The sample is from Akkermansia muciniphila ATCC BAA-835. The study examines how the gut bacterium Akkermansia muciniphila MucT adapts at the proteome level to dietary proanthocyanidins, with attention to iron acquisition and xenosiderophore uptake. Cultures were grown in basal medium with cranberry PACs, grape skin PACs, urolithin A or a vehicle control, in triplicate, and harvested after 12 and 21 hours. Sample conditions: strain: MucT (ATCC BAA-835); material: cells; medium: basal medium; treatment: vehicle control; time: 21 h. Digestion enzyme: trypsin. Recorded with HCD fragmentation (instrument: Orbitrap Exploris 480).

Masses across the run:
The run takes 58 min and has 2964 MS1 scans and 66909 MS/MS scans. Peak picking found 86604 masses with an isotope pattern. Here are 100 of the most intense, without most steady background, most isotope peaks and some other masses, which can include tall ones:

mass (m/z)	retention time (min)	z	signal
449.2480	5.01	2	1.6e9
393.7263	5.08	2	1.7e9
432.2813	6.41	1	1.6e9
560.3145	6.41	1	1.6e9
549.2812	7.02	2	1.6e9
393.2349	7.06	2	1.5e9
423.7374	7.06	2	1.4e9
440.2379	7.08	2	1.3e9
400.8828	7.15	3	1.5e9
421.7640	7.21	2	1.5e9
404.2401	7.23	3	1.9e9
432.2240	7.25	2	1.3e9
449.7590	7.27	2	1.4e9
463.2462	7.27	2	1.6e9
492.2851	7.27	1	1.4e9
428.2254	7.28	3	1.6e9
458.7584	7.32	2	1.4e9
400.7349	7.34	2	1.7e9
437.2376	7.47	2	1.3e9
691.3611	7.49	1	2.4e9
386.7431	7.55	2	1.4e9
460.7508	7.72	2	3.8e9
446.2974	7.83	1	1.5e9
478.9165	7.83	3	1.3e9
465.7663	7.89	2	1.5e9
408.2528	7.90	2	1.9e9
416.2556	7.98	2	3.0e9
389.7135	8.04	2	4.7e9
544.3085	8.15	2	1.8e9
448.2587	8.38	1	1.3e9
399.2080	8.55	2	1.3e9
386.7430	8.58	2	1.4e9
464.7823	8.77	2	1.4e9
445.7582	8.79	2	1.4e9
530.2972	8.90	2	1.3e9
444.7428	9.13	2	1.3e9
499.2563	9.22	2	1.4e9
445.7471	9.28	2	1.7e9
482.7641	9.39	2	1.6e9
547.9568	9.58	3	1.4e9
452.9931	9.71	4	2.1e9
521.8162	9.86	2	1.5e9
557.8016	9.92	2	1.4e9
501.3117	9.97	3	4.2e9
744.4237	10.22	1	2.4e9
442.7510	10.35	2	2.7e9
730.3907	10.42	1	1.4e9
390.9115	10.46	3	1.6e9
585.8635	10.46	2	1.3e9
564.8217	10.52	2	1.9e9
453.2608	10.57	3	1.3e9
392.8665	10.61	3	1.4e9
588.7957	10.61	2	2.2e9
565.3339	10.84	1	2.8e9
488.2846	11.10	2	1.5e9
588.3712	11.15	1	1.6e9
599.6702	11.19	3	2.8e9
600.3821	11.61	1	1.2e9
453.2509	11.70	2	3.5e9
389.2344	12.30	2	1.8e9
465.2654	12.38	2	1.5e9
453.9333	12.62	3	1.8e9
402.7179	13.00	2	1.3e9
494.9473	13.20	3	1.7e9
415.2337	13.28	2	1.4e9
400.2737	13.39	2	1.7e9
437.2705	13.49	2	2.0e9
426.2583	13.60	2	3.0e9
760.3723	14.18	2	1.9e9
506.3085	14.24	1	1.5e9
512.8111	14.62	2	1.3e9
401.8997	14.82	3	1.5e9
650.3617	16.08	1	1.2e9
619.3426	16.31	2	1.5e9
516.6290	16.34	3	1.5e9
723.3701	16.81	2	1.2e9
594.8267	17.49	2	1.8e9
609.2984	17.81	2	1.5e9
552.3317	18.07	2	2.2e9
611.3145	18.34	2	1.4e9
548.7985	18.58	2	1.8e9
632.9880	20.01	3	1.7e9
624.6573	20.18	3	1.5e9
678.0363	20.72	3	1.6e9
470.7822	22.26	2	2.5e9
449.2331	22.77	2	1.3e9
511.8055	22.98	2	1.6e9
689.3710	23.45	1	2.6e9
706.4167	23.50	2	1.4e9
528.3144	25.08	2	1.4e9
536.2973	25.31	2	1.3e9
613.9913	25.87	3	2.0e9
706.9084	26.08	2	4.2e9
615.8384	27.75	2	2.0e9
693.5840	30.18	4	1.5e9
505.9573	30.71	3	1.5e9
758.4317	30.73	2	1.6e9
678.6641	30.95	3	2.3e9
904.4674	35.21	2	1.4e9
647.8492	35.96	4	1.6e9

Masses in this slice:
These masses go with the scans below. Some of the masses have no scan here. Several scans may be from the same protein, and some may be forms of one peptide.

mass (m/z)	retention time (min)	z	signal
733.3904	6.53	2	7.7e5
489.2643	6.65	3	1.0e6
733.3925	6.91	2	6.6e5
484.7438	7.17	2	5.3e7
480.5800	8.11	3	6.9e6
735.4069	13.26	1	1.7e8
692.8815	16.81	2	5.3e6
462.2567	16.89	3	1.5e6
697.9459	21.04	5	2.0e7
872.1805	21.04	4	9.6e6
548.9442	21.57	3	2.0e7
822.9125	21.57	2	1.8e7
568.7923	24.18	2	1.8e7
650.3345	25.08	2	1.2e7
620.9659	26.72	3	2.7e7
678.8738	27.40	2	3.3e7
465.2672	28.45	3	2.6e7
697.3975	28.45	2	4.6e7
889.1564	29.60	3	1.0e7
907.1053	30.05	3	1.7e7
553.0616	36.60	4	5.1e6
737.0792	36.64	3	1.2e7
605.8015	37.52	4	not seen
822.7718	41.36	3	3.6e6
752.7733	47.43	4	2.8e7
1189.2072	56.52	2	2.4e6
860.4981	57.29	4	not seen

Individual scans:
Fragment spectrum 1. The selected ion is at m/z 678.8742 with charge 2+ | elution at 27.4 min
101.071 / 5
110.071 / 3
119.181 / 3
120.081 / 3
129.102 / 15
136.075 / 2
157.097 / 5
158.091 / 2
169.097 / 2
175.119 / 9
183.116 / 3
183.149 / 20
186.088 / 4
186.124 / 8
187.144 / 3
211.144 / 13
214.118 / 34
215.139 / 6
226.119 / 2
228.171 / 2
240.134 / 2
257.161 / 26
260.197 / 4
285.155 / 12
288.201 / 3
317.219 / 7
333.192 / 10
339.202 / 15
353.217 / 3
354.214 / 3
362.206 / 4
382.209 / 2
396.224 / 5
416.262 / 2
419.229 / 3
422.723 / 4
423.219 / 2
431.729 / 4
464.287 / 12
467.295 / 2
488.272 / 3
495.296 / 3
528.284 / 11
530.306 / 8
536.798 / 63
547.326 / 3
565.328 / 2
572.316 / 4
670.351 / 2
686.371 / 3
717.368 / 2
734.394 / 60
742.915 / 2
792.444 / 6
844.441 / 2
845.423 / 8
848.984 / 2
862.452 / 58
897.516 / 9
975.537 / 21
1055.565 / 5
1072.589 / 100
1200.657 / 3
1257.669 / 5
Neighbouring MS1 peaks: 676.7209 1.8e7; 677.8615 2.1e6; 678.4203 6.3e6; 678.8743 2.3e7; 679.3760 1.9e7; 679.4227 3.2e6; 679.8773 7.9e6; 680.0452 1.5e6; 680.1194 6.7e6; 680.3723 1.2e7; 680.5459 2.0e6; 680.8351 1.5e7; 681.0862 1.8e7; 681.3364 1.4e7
What each peak is:
175.119	y1
288.201	y2
416.262	y3
530.306	y4
734.394	y6
862.452	y7
431.729	y7++
975.537	y8
488.272	y8++
1072.589	y9
536.798	y9++
572.316	y10++
1200.657	y11
1257.669	y12
157.097	b2
214.118	b3
285.155	b4
382.209	b5
495.296	b6
158.091	y1-NH3
717.368	y6-NH3
845.423	y7-NH3
423.219	y7-NH3++
1055.565	y9-NH3
528.284	y9-NH3++
129.102	a2
186.124	a3
257.161	a4
354.214	a5
467.295	a6
169.097	internal AP
183.149	internal PL-CO
186.088	internal QG
211.144	internal PL
226.119	internal GAP
339.202	internal PLQ
396.224	internal PLQG
101.071	immonium Q
120.081	immonium F
Best match: VGGAPLQGFNQIR (confidence 0.99)
Source protein: DNA ligase (ligA, B2UL69)

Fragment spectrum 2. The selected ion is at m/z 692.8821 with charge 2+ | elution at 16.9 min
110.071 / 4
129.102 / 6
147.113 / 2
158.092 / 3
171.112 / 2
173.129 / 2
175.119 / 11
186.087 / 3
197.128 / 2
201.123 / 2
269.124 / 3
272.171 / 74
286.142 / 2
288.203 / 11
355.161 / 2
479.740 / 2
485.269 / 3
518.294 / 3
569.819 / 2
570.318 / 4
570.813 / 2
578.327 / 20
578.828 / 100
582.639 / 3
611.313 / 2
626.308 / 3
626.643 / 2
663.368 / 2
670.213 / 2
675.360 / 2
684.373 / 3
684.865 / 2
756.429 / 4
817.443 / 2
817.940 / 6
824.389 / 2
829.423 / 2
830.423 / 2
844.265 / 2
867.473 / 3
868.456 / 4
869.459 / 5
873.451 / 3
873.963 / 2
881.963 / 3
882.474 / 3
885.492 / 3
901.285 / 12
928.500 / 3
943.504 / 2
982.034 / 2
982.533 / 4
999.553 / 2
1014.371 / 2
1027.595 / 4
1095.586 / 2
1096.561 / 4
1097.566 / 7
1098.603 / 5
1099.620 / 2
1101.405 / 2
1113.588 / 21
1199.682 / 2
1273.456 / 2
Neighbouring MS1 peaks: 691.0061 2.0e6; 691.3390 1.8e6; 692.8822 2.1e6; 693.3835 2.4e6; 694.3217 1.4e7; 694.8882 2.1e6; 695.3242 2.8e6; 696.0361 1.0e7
What each peak is:
175.119	y1
272.171	y2
756.429	y6
1027.595	y9
1199.682	y11
186.087	b2
885.492	b9
1113.588	b11
269.124	b3-H2O
611.313	b7-H2O
867.473	b9-H2O
868.456	b9-NH3
1095.586	b11-H2O
1096.561	b11-NH3
158.092	a2
684.373	precursor-NH3++
485.269	internal KQLD
Best match: NATAGTLKQLDPR (confidence 0.99)
Source protein: DNA ligase (ligA, B2UL69)

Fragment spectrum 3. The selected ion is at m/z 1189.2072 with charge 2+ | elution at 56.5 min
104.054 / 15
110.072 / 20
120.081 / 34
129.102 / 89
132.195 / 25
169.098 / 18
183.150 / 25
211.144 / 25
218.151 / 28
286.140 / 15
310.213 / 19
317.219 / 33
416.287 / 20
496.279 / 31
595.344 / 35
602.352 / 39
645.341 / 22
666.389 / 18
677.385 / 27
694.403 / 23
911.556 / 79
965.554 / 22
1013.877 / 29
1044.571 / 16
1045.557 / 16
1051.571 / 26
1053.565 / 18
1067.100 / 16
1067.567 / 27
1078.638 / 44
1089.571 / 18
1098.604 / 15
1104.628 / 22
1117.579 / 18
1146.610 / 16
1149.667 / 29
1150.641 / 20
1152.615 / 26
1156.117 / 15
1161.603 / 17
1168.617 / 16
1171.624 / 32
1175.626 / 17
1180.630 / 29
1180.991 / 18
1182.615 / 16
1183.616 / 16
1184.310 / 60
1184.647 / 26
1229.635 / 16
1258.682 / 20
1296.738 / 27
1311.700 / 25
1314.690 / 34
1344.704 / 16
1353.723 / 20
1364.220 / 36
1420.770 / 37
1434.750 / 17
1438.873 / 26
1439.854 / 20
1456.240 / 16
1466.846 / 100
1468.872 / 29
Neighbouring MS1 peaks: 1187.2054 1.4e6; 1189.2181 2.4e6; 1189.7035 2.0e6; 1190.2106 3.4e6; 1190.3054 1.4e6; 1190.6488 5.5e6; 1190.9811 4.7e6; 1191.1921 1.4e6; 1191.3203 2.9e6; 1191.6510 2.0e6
What each peak is:
218.151	y2
317.219	y3
416.287	y4
602.352	y6
911.556	y9
666.389	b6
965.554	b8
1078.638	b9
1149.667	b10
1296.738	b11
677.385	b12++
1466.846	b13
129.102	y1-H2O
286.140	internal VGE
310.213	internal PLV
496.279	internal PLVGE
595.344	internal PLVGEV
120.081	immonium F
Best match: GLPLERWLIAFGIPLVGEVVAK (confidence 0.99)
Source protein: DNA ligase (ligA, B2UL69)

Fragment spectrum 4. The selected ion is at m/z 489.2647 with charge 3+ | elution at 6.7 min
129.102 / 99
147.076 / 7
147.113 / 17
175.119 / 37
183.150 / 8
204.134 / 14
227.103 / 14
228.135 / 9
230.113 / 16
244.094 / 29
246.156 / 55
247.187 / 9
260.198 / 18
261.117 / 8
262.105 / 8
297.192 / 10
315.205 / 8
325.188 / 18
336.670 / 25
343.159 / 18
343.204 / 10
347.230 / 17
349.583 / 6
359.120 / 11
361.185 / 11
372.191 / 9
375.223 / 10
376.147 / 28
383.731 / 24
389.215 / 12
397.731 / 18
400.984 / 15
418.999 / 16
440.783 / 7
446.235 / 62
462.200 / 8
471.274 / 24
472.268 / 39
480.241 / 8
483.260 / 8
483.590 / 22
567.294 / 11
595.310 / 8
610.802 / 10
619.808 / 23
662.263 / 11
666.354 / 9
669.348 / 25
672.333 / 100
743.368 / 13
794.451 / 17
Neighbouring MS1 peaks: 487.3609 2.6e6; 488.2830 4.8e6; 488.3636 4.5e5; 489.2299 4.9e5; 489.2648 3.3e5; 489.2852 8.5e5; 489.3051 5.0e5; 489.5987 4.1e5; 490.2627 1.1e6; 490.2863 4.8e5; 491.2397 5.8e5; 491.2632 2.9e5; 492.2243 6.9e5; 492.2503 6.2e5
What each peak is:
175.119	y1
446.235	y4
672.333	y6
336.670	y6++
743.368	y7
372.191	y7++
619.808	y11++
669.348	y12++
794.451	b7
397.731	b7++
610.802	y11-H2O++
389.215	b7-NH3++
483.260	precursor-H2O+++
483.590	precursor-NH3+++
Best match: KVEKTHAPEPSSR (confidence 0.99)
Source protein: Uncharacterized protein (Amuc_1787, B2UMP9)

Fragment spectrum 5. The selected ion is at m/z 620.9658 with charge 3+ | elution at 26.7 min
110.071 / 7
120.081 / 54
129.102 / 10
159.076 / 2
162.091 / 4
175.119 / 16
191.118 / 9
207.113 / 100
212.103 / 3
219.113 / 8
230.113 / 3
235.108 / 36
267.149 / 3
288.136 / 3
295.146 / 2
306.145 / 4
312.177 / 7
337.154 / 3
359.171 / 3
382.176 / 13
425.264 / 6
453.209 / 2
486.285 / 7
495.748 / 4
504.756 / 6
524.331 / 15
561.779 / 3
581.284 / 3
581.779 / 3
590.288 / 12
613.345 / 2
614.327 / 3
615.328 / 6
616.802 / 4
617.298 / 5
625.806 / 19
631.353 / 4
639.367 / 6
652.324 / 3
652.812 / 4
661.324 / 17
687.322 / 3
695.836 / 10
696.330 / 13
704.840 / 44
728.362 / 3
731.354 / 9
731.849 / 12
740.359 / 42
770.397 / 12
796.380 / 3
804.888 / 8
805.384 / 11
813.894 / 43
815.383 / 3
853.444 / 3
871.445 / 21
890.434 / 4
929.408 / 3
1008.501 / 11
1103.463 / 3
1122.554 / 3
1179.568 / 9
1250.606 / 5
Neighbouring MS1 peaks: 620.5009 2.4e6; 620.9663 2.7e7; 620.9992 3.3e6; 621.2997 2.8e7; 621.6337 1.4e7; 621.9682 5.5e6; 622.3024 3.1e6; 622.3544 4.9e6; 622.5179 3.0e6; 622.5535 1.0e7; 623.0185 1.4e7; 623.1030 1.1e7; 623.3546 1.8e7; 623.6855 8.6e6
What each peak is:
175.119	y1
312.177	y2
425.264	y3
524.331	y4
770.397	y6
871.445	y7
1008.501	y8
504.756	y8++
1122.554	y9
561.779	y9++
1179.568	y10
590.288	y10++
1250.606	y11
625.806	y11++
661.324	y12++
704.840	y13++
740.359	y14++
813.894	y15++
235.108	b2
382.176	b3
453.209	b4
495.748	y8-H2O++
581.284	y10-H2O++
581.779	y10-NH3++
616.802	y11-H2O++
617.298	y11-NH3++
652.324	y12-H2O++
652.812	y12-NH3++
695.836	y13-H2O++
696.330	y13-NH3++
731.354	y14-H2O++
731.849	y14-NH3++
804.888	y15-H2O++
805.384	y15-NH3++
207.113	a2
159.076	internal AS
191.118	internal FA-CO
212.103	internal ASA-H2O
219.113	internal FA
230.113	internal ASA
267.149	internal FF-CO
288.136	internal FAS-H2O
295.146	internal FF
306.145	internal FAS
110.071	immonium H
120.081	immonium F
Best match: SFFASAAGNHTMDVLHR (confidence 0.99)
Source protein: DNA ligase (ligA, B2UL69)

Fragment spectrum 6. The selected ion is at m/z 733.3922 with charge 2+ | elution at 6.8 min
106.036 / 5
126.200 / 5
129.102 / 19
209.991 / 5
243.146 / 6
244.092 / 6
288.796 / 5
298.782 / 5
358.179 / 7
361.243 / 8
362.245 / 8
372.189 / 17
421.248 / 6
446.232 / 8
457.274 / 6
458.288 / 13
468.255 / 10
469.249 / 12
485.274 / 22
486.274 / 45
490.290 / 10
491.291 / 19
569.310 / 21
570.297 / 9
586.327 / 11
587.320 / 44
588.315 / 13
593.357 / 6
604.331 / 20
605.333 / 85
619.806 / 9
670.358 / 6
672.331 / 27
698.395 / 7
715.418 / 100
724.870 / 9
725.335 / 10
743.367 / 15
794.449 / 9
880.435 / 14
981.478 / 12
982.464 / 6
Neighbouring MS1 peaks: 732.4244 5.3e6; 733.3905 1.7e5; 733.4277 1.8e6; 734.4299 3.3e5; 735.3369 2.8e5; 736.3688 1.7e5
The same neutral mass as scan 4, at another charge and at about the same time. The peaks in common include that scan's b7, y4, y6, y7, y7++ and y11++.
What each peak is:
446.232	y4
672.331	y6
743.367	y7
372.189	y7++
880.435	y8
981.478	y9
619.806	y11++
794.449	b7
724.870	precursor-NH3++
Best match: KVEKTHAPEPSSR (confidence 0.99)
Source protein: Uncharacterized protein (Amuc_1787, B2UMP9)

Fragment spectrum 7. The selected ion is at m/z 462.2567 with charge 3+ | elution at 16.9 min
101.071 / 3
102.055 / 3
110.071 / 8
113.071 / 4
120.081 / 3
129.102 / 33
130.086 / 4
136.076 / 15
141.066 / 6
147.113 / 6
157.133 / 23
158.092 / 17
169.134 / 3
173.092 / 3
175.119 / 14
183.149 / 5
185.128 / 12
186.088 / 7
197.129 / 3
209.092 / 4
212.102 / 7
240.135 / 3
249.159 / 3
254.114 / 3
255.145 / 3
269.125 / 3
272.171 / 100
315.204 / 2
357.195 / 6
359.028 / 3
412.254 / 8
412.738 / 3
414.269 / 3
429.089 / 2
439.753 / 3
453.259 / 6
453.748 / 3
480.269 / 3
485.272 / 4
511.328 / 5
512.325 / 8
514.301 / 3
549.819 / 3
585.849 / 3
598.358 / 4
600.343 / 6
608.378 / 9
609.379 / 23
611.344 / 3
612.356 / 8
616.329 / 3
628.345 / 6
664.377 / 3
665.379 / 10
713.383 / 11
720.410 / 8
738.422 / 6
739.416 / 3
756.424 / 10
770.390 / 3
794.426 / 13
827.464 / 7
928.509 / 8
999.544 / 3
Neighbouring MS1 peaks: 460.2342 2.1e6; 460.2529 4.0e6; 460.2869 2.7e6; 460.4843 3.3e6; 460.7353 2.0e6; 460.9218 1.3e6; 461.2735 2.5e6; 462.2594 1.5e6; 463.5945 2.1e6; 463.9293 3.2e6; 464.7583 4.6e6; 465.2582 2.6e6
The same neutral mass as scan 2, in a different charge state and at about the same time. The peaks in common include scan 2's b2, y1 and y2.
What each peak is:
175.119	y1
272.171	y2
628.345	y5
514.301	y9++
549.819	y10++
600.343	y11++
186.088	b2
255.145	y2-NH3
738.422	y6-H2O
269.125	b3-H2O
739.416	b8-H2O
158.092	a2
485.272	internal KQLD
101.071	immonium Q
Best match: NATAGTLKQLDPR (confidence 0.99)
Source protein: DNA ligase (ligA, B2UL69)

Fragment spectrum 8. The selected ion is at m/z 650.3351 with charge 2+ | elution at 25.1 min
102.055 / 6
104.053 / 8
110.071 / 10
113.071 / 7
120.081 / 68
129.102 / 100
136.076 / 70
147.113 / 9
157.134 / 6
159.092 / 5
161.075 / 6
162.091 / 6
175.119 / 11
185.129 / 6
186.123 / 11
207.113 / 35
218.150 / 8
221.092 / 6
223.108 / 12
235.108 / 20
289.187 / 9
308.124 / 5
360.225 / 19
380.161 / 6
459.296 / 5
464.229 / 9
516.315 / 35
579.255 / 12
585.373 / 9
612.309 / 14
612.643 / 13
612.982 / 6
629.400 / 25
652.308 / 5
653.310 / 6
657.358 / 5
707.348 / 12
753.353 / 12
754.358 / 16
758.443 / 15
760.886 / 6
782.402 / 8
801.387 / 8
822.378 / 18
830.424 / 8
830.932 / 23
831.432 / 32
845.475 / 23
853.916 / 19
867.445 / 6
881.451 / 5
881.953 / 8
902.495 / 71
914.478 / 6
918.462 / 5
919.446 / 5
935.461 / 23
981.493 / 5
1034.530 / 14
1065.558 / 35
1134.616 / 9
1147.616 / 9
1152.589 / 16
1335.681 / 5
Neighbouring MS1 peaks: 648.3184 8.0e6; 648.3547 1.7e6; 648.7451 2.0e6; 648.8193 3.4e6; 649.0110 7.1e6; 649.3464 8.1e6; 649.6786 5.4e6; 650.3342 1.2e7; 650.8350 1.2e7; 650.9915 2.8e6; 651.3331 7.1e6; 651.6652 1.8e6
What each peak is:
147.113	y1
218.150	y2
289.187	y3
360.225	y4
459.296	y5
516.315	y6
629.400	y7
758.443	y8
845.475	y9
902.495	y10
1065.558	y11
1152.589	y12
235.108	b2
129.102	y1-H2O
380.161	b3-H2O
207.113	a2
221.092	internal YG
308.124	internal SYG
102.055	immonium E
120.081	immonium F
136.076	immonium Y
Best match: FSYGSEIGVAAAK (confidence 0.99)
Source protein: DNA ligase (ligA, B2UL69)

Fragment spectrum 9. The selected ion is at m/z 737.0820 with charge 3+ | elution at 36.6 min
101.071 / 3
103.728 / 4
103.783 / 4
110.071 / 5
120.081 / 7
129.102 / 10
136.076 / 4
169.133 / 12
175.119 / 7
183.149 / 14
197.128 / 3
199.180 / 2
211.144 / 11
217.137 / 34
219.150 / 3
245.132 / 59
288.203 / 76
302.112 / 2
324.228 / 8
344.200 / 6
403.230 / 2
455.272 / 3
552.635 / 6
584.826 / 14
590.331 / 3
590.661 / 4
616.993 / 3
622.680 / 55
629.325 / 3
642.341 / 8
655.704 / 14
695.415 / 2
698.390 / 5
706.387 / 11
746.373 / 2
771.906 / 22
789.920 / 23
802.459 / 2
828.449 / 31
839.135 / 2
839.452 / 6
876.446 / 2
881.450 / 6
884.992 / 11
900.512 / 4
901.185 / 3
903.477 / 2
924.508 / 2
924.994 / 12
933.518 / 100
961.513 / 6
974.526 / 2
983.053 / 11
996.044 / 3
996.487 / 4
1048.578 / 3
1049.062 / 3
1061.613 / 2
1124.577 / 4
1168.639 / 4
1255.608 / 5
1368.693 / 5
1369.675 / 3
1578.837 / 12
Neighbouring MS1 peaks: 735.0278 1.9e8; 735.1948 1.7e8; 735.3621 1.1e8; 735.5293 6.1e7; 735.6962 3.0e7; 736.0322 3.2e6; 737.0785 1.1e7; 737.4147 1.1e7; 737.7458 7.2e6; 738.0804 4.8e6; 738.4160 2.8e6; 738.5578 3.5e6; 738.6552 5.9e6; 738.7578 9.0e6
What each peak is:
175.119	y1
288.203	y2
403.230	y3
629.325	y5
1168.639	y10
584.826	y10++
642.341	y11++
706.387	y12++
771.906	y13++
828.449	y14++
884.992	y15++
933.518	y16++
622.680	y16+++
983.053	y17++
655.704	y17+++
1048.578	y18++
245.132	b2
344.200	b3
961.513	b17++
924.508	y16-H2O++
455.272	b8-NH3++
217.137	a2
169.133	internal VP-CO
183.149	internal PI-CO
197.128	internal VP
211.144	internal PI
324.228	internal PIL
698.390	internal PILMKD
Best match: LMVPILMKDGLNVRPEDLR (confidence 0.99)
Source protein: Uncharacterized protein (Amuc_1787, B2UMP9)

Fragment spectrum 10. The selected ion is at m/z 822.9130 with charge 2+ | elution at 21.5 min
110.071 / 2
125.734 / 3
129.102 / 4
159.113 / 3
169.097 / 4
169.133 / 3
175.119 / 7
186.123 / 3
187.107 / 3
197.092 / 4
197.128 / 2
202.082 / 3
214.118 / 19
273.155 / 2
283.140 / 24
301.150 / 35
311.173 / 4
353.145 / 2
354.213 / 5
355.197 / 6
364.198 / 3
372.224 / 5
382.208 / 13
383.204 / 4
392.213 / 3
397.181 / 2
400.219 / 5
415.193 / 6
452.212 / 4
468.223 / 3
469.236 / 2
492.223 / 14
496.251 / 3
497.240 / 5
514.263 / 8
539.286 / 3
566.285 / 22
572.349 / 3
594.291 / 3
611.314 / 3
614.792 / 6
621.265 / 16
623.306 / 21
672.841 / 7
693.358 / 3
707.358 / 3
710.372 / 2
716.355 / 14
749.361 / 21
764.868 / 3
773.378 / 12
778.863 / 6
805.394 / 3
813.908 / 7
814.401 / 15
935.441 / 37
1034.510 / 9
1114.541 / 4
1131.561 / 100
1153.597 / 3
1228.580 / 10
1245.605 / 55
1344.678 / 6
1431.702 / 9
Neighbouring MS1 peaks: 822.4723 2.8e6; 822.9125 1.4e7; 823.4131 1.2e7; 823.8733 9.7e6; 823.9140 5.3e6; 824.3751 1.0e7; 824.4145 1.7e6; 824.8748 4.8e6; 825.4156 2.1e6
What each peak is:
175.119	y1
492.223	y4
621.265	y5
749.361	y6
935.441	y7
468.223	y7++
1034.510	y8
1131.561	y9
566.285	y9++
1245.605	y10
623.306	y10++
1344.678	y11
672.841	y11++
1431.702	y12
716.355	y12++
773.378	y13++
214.118	b2
301.150	b3
400.219	b4
514.263	b5
611.314	b6
1153.597	b10
1114.541	y9-NH3
1228.580	y10-NH3
614.792	y10-NH3++
764.868	y13-NH3++
197.092	b2-NH3
283.140	b3-H2O
382.208	b4-H2O
496.251	b5-H2O
497.240	b5-NH3
594.291	b6-NH3
693.358	b7-NH3
186.123	a2
273.155	a3
372.224	a4
813.908	precursor-H2O++
814.401	precursor-NH3++
159.113	internal SV-CO
169.097	internal SV-H2O
169.133	internal PV-CO
187.107	internal SV
197.128	internal PV
202.082	internal NS
311.173	internal VNP
383.204	internal PVW
415.193	internal NSVN
Best match: VNSVNPVWKEGMER (confidence 0.99)
Source protein: Alpha-glucosidase (Amuc_1870, B2UN73)

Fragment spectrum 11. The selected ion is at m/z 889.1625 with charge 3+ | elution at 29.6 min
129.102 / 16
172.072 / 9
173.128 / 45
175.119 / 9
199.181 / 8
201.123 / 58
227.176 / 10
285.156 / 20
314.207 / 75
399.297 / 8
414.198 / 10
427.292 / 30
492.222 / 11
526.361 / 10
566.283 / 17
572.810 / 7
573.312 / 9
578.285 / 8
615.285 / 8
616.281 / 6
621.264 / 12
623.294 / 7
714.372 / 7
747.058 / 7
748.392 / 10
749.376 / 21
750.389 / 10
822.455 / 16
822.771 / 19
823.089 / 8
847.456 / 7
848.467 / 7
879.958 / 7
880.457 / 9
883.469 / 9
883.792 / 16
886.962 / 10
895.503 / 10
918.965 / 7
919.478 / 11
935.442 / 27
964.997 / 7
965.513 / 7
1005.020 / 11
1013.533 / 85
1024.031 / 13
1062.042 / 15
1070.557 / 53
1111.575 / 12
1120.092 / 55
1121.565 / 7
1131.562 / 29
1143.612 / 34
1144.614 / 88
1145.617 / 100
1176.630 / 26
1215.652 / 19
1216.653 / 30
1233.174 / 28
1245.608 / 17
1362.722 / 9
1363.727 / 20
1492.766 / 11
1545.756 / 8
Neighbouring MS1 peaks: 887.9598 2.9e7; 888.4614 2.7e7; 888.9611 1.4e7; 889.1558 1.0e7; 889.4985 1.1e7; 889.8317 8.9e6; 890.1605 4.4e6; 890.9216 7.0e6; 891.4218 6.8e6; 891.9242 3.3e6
Against scan 10, the neutral mass is about 1020.65 Da heavier. Shared peaks include that scan's y1, y4, y5, y7, y9, y9++ and y10.
What each peak is:
175.119	y1
492.222	y4
621.264	y5
935.442	y7
1131.562	y9
566.283	y9++
1245.608	y10
1545.756	y13
886.962	y15++
964.997	y17++
1013.533	y18++
1070.557	y19++
1120.092	y20++
1176.630	y21++
1233.174	y22++
822.455	y22+++
201.123	b2
314.207	b3
427.292	b4
526.361	b5
1005.020	y18-NH3++
1062.042	y19-NH3++
1111.575	y20-NH3++
173.128	a2
399.297	a4
883.469	precursor-NH3+++
199.181	internal LI-CO
227.176	internal LI
Best match: TVLIVNPGVKVNSVNPVWKEGMER (confidence 0.90)
Source protein: Alpha-glucosidase (Amuc_1870, B2UN73)
Another precursor seems to contribute: NGLEFAPQAVAVTGTGSR (2+), giving b2 172.072, b3 285.156, b4 414.198, y8 748.392, y12 1143.612

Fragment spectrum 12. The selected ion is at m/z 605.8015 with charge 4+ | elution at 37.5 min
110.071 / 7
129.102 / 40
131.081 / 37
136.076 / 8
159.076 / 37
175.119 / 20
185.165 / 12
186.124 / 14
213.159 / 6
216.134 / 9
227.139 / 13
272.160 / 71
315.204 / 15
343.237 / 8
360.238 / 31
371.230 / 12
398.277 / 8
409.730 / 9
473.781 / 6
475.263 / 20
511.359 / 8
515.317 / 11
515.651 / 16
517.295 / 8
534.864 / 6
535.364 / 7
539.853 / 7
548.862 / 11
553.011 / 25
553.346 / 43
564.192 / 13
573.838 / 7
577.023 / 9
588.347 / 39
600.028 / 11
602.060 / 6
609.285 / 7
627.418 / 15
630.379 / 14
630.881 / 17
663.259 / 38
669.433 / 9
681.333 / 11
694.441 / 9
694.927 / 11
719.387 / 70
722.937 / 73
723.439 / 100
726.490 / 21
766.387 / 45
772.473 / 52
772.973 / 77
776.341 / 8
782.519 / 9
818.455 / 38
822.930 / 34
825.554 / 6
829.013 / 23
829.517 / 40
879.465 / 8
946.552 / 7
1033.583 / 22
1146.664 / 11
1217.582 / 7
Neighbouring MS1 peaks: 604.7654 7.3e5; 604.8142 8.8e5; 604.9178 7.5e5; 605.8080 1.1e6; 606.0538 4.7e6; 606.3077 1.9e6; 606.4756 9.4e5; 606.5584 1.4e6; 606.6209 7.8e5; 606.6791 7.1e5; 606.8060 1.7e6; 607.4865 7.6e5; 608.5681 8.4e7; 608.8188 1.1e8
What each peak is: no ion series assigned
Best match: unknown

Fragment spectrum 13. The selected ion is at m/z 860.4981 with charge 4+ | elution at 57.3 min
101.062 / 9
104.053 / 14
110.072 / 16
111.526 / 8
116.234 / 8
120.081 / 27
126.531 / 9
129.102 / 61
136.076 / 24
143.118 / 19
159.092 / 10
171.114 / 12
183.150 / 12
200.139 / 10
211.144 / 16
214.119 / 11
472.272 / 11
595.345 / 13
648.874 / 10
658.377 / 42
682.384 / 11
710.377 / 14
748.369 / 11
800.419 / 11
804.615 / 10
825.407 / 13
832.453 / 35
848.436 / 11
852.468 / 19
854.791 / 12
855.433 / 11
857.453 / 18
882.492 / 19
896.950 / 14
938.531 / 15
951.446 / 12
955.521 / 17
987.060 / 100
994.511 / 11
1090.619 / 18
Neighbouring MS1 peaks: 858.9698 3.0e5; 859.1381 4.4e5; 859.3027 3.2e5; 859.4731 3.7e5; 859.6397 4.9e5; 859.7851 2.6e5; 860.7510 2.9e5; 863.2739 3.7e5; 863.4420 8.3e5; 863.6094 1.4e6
What each peak is:
472.272	y4
710.377	y6
825.407	y7
832.453	y16++
938.531	y18++
987.060	y19++
658.377	y19+++
171.114	b2
852.468	b7
648.874	b11++
129.102	y1-H2O
143.118	a2
183.150	internal LP-CO
200.139	internal AK
211.144	internal LP
595.345	internal PLVGEV
110.072	immonium H
120.081	immonium F
159.092	immonium W
Best match: GLPLERWLIAFGIPLVGEVVAKALADTHPDLK (confidence 0.90)
Source protein: DNA ligase (ligA, B2UL69)

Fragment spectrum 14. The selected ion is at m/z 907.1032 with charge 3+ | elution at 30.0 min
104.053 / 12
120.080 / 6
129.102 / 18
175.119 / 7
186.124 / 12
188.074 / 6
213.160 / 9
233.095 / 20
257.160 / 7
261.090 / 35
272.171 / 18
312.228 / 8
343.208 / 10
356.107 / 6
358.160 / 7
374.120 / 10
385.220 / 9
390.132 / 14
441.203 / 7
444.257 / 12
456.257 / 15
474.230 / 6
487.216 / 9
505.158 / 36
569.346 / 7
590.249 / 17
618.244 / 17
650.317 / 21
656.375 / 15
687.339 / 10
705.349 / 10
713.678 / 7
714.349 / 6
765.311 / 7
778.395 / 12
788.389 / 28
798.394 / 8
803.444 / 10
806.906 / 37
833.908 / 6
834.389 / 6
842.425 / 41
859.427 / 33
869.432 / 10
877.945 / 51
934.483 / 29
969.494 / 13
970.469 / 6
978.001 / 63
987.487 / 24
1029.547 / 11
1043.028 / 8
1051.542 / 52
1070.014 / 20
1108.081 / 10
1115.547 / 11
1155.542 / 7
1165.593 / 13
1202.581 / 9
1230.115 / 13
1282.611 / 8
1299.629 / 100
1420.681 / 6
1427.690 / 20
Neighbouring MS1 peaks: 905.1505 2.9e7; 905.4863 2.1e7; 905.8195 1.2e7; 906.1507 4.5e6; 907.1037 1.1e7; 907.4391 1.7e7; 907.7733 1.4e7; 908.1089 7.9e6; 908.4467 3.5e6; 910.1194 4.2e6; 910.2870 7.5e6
What each peak is:
175.119	y1
272.171	y2
343.208	y3
444.257	y4
687.339	y6
788.389	y7
859.427	y8
987.487	y9
1115.547	y10
1202.581	y11
1299.629	y12
650.317	y12++
1427.690	y13
714.349	y13++
778.395	y14++
806.906	y15++
842.425	y16++
877.945	y17++
934.483	y18++
978.001	y19++
1051.542	y20++
1108.081	y21++
1165.593	y22++
1230.115	y23++
261.090	b2
390.132	b3
505.158	b4
618.244	b5
765.311	b6
1420.681	b13
970.469	y9-NH3
1282.611	y12-NH3
705.349	y13-H2O++
798.394	y15-NH3++
833.908	y16-NH3++
869.432	y17-NH3++
1043.028	y20-NH3++
233.095	a2
590.249	a5
186.124	internal GK
257.160	internal KQ
356.107	internal EED-H2O
358.160	internal EDL
374.120	internal EED
385.220	internal AGKQ
104.053	immonium M
120.080	immonium F
Best match: MEEDLFSLAAGKQPSQQATNETAPR (confidence 0.99)
Source protein: DNA ligase (ligA, B2UL69)

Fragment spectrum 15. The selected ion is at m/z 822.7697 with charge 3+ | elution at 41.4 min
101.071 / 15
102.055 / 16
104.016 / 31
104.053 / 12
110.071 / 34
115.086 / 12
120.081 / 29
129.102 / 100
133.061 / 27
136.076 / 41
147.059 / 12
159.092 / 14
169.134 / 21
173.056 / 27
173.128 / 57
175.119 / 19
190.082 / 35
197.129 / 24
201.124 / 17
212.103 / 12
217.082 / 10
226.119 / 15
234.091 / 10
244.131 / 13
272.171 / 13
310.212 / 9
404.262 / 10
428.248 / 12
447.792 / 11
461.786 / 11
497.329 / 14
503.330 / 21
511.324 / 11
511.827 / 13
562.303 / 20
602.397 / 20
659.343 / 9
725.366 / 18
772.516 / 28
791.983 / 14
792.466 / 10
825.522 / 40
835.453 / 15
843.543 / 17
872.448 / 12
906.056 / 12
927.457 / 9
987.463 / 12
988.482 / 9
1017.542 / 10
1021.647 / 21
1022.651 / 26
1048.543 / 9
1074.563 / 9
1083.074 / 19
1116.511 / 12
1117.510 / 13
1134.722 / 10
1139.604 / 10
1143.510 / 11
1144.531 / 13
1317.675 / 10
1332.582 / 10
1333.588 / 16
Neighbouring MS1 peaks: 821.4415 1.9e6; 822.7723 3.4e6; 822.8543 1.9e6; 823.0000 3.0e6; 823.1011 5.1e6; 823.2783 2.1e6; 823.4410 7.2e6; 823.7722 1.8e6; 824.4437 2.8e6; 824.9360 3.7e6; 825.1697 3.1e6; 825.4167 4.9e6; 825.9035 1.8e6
What each peak is:
133.061	y1
190.082	y2
562.303	y5
725.366	y6
872.448	y7
987.463	y8
1116.511	y9
1332.582	y11
244.131	b2
428.248	b4
825.522	b8
461.786	b9++
1021.647	b10
511.324	b10++
1134.722	b11
173.056	y2-NH3
226.119	b2-H2O
404.262	b8-H2O++
310.212	internal PVI
102.055	immonium E
104.053	immonium M
120.081	immonium F
136.076	immonium Y
511.827	b10++ isotope
1022.651	b10 isotope
1117.510	y9 isotope
Best match: DKALKLGVPVISEEDFYKMIGN (confidence 0.99)
Source protein: DNA ligase (ligA, B2UL69)

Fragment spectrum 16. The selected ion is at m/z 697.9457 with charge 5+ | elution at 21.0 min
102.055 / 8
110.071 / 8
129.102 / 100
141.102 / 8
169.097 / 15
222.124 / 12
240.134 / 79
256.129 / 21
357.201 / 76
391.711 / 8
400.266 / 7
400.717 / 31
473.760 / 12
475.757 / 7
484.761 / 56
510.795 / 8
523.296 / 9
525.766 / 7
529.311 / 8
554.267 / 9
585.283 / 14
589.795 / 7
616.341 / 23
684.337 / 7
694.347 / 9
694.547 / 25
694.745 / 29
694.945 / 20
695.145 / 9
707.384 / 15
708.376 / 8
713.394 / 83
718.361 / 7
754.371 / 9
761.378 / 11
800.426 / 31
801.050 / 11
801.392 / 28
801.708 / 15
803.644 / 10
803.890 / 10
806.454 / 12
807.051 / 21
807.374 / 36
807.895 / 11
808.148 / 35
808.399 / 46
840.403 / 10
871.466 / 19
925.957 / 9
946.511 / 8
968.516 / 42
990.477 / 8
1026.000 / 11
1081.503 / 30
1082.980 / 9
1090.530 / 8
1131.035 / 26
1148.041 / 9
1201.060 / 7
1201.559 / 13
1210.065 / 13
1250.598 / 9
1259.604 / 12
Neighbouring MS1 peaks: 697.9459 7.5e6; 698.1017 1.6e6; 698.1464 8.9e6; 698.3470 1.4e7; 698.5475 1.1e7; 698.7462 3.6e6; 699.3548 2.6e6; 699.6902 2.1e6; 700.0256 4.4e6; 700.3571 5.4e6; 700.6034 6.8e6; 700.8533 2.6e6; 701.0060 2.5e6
What each peak is:
400.266	y3
529.311	y4
616.341	y5
713.394	y6
357.201	y6++
800.426	y7
400.717	y7++
871.466	y8
968.516	y9
484.761	y9++
761.378	y14++
925.957	y17++
990.477	y18++
1026.000	y19++
684.337	y19+++
718.361	b14++
1210.065	b23++
807.051	b23+++
1259.604	b24++
391.711	y7-H2O++
475.757	y9-H2O++
1081.503	y21-NH3++
240.134	b2-H2O
169.097	b3-H2O++
946.511	b9-H2O
473.760	b9-H2O++
523.296	b10-H2O++
1201.060	b23-H2O++
1201.559	b23-NH3++
1250.598	b24-H2O++
102.055	a1
694.347	precursor-H2O^5
694.547	precursor-NH3^5
256.129	internal PAS
110.071	immonium H
694.745	precursor-NH3^5 isotope
694.945	precursor-NH3^5 2nd isotope
695.145	precursor-NH3^5 3rd isotope
Best match: EKPERPAGVVEDGAAEETVHMADVPASPSEKPR (confidence 0.90)
Source protein: Uncharacterized protein (Amuc_1787, B2UMP9)

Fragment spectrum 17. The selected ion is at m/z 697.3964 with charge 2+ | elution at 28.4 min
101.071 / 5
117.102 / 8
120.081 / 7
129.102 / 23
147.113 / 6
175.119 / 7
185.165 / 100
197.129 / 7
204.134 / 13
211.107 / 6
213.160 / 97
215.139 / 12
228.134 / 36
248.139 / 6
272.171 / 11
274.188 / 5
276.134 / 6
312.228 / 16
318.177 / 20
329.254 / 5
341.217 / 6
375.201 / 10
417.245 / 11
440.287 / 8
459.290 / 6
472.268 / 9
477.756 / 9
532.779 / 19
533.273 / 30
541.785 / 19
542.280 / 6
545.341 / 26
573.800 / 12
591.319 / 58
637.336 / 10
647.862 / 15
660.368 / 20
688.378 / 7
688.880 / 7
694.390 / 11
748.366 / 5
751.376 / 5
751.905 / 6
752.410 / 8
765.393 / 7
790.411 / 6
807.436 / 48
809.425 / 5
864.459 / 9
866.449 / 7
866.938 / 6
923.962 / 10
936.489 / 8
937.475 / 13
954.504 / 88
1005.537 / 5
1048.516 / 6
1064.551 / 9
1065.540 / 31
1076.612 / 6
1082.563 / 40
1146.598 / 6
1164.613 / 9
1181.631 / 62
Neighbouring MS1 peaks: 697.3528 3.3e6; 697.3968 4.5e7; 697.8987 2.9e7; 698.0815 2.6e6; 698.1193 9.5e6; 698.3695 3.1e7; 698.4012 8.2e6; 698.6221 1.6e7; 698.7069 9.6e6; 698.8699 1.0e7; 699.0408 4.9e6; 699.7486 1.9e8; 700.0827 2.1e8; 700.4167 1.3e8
What each peak is:
147.113	y1
204.134	y2
318.177	y3
417.245	y4
545.341	y5
660.368	y6
807.436	y7
954.504	y8
477.756	y8++
1082.563	y9
541.785	y9++
1181.631	y10
591.319	y10++
647.862	y11++
213.160	b2
312.228	b3
440.287	b4
1076.612	b9
129.102	y1-H2O
790.411	y7-NH3
936.489	y8-H2O
937.475	y8-NH3
1064.551	y9-H2O
1065.540	y9-NH3
532.779	y9-H2O++
533.273	y9-NH3++
1164.613	y10-NH3
185.165	a2
688.880	precursor-NH3++
228.134	internal VQ
248.139	internal QF-CO
276.134	internal QF
341.217	internal IVQ
375.201	internal VQF
101.071	immonium Q
120.081	immonium F
Best match: VIVQFFDKVNGK (confidence 0.99)
Source protein: Uncharacterized protein (Amuc_1787, B2UMP9)

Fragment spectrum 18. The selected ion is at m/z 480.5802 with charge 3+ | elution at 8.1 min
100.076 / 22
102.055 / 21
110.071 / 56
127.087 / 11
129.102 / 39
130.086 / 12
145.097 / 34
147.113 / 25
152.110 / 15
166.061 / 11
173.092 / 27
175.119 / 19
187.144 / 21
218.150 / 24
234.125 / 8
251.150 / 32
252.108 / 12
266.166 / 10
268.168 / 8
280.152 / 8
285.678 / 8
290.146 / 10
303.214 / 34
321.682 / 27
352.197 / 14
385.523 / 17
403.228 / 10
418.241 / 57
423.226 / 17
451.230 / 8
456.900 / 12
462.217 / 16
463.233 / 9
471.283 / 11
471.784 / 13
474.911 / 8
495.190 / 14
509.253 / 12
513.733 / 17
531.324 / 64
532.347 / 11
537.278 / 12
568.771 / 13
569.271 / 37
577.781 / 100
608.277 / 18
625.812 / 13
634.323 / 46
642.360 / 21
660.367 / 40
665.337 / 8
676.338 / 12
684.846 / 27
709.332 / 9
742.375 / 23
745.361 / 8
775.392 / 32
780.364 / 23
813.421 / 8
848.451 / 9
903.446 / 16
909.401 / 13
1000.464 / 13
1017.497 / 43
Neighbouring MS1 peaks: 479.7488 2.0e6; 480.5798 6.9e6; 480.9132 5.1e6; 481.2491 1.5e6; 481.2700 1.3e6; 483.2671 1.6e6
What each peak is:
147.113	y1
303.214	y2
152.110	y2++
418.241	y3
531.324	y4
266.166	y4++
660.367	y5
775.392	y6
903.446	y7
1017.497	y8
509.253	y8++
577.781	y9++
385.523	y9+++
634.323	y10++
684.846	y11++
456.900	y11+++
173.092	b2
537.278	b5
665.337	b6
780.364	b7
909.401	b8
129.102	y1-H2O
130.086	y1-NH3
642.360	y5-H2O
321.682	y5-H2O++
1000.464	y8-NH3
568.771	y9-H2O++
625.812	y10-NH3++
676.338	y11-NH3++
268.168	b3-H2O
145.097	a2
251.150	internal LH
252.108	internal HN
352.197	internal TLH
102.055	immonium E
110.071	immonium H
Best match: ATLHNQDEIDRK (confidence 0.99)
Source protein: DNA ligase (ligA, B2UL69)

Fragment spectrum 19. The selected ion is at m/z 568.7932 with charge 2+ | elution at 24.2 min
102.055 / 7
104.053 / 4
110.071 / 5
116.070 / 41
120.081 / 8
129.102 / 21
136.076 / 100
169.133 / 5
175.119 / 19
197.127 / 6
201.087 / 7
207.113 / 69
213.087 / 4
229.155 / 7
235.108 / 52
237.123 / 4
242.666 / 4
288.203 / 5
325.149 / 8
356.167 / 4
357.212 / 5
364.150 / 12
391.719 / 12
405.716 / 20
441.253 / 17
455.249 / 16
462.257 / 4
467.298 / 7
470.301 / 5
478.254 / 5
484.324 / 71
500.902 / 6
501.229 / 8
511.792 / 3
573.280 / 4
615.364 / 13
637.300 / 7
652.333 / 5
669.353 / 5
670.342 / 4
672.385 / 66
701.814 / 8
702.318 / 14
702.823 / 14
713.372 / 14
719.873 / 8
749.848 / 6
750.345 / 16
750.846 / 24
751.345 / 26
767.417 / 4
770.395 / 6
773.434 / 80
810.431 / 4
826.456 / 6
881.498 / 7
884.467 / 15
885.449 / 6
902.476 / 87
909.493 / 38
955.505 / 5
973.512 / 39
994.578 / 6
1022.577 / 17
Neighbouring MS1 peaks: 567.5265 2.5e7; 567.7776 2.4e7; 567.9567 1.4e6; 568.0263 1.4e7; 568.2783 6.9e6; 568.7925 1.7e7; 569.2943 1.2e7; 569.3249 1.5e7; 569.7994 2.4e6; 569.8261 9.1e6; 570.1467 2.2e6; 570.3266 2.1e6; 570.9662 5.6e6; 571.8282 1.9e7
What each peak is:
175.119	y1
288.203	y2
484.324	y4
615.364	y5
672.385	y6
773.434	y7
902.476	y8
973.512	y9
235.108	b2
364.150	b3
467.298	y4-NH3
884.467	y8-H2O
885.449	y8-NH3
955.505	y9-H2O
478.254	y9-H2O++
207.113	a2
169.133	internal PV-CO
197.127	internal PV
201.087	internal AE
441.253	internal MPVL
102.055	immonium E
104.053	immonium M
136.076	immonium Y
Best match: YAETGMPVLR (confidence 0.99)
Source protein: Alpha-glucosidase (Amuc_1870, B2UN73)

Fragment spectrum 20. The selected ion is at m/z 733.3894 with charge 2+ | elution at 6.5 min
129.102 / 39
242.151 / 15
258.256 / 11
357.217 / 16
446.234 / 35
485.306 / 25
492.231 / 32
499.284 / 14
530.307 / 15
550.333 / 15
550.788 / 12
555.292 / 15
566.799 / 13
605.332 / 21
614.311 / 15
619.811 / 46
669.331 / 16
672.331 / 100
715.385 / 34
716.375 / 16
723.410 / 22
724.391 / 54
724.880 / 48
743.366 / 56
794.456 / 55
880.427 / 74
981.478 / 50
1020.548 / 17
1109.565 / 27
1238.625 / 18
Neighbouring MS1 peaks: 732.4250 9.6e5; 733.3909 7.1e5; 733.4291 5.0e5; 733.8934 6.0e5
The same precursor as scan 6 and at about the same time. The peaks in common include scan 6's b7, y4, y6, y7, y8, y9 and y11++.
What each peak is:
446.234	y4
672.331	y6
743.366	y7
880.427	y8
981.478	y9
1109.565	y10
555.292	y10++
1238.625	y11
619.811	y11++
357.217	b3
485.306	b4
723.410	b6
794.456	b7
1020.548	b9
550.788	b10-NH3++
724.391	precursor-H2O++
724.880	precursor-NH3++
Best match: KVEKTHAPEPSSR (confidence 0.99)
Source protein: Uncharacterized protein (Amuc_1787, B2UMP9)

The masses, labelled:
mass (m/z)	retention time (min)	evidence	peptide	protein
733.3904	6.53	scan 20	KVEKTHAPEPSSR	Uncharacterized protein (B2UMP9)
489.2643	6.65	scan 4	KVEKTHAPEPSSR	Uncharacterized protein (B2UMP9)
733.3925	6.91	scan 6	KVEKTHAPEPSSR	Uncharacterized protein (B2UMP9)
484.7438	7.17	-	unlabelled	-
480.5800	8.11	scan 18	ATLHNQDEIDRK	ligA
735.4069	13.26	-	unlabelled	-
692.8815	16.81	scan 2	NATAGTLKQLDPR	ligA
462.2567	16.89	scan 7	NATAGTLKQLDPR	ligA
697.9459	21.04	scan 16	EKPERPAGVVEDGAAEETVHMADVPASPSEKPR	Uncharacterized protein (B2UMP9)
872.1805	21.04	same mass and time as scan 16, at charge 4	EKPERPAGVVEDGAAEETVHMADVPASPSEKPR	Uncharacterized protein (B2UMP9)
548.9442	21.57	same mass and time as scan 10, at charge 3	VNSVNPVWKEGMER	Alpha-glucosidase (B2UN73)
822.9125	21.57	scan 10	VNSVNPVWKEGMER	Alpha-glucosidase (B2UN73)
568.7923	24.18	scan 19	YAETGMPVLR	Alpha-glucosidase (B2UN73)
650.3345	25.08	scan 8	FSYGSEIGVAAAK	ligA
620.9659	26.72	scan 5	SFFASAAGNHTMDVLHR	ligA
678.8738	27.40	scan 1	VGGAPLQGFNQIR	ligA
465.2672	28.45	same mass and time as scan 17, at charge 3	VIVQFFDKVNGK	Uncharacterized protein (B2UMP9)
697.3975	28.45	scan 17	VIVQFFDKVNGK	Uncharacterized protein (B2UMP9)
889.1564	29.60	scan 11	TVLIVNPGVKVNSVNPVWKEGMER	Alpha-glucosidase (B2UN73)
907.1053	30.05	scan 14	MEEDLFSLAAGKQPSQQATNETAPR	ligA
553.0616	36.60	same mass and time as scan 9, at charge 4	LMVPILMKDGLNVRPEDLR	Uncharacterized protein (B2UMP9)
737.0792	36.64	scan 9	LMVPILMKDGLNVRPEDLR	Uncharacterized protein (B2UMP9)
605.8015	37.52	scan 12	unlabelled	-
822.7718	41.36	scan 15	DKALKLGVPVISEEDFYKMIGN	ligA
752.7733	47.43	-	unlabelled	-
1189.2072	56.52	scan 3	GLPLERWLIAFGIPLVGEVVAK	ligA
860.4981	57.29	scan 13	GLPLERWLIAFGIPLVGEVVAKALADTHPDLK	ligA

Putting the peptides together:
- Scans 1, 2, 3, 5, 7, 8, 13, 14, 15 and 18: 9 peptides of DNA ligase (ligA, B2UL69). These scans cover residues 1-25, 103-115, 247-259, 401-412, 561-592, 668-680, 684-700 and 773-794 of its 794 residues.
- Scans 4, 6, 9, 16, 17 and 20: 4 peptides of Uncharacterized protein (Amuc_1787, B2UMP9). These scans cover residues 61-93 and 259-302 of its 403 residues.
- Scans 10, 11 and 19: 3 peptides of Alpha-glucosidase (Amuc_1870, B2UN73). These scans cover residues 325-348 and 578-587 of its 798 residues.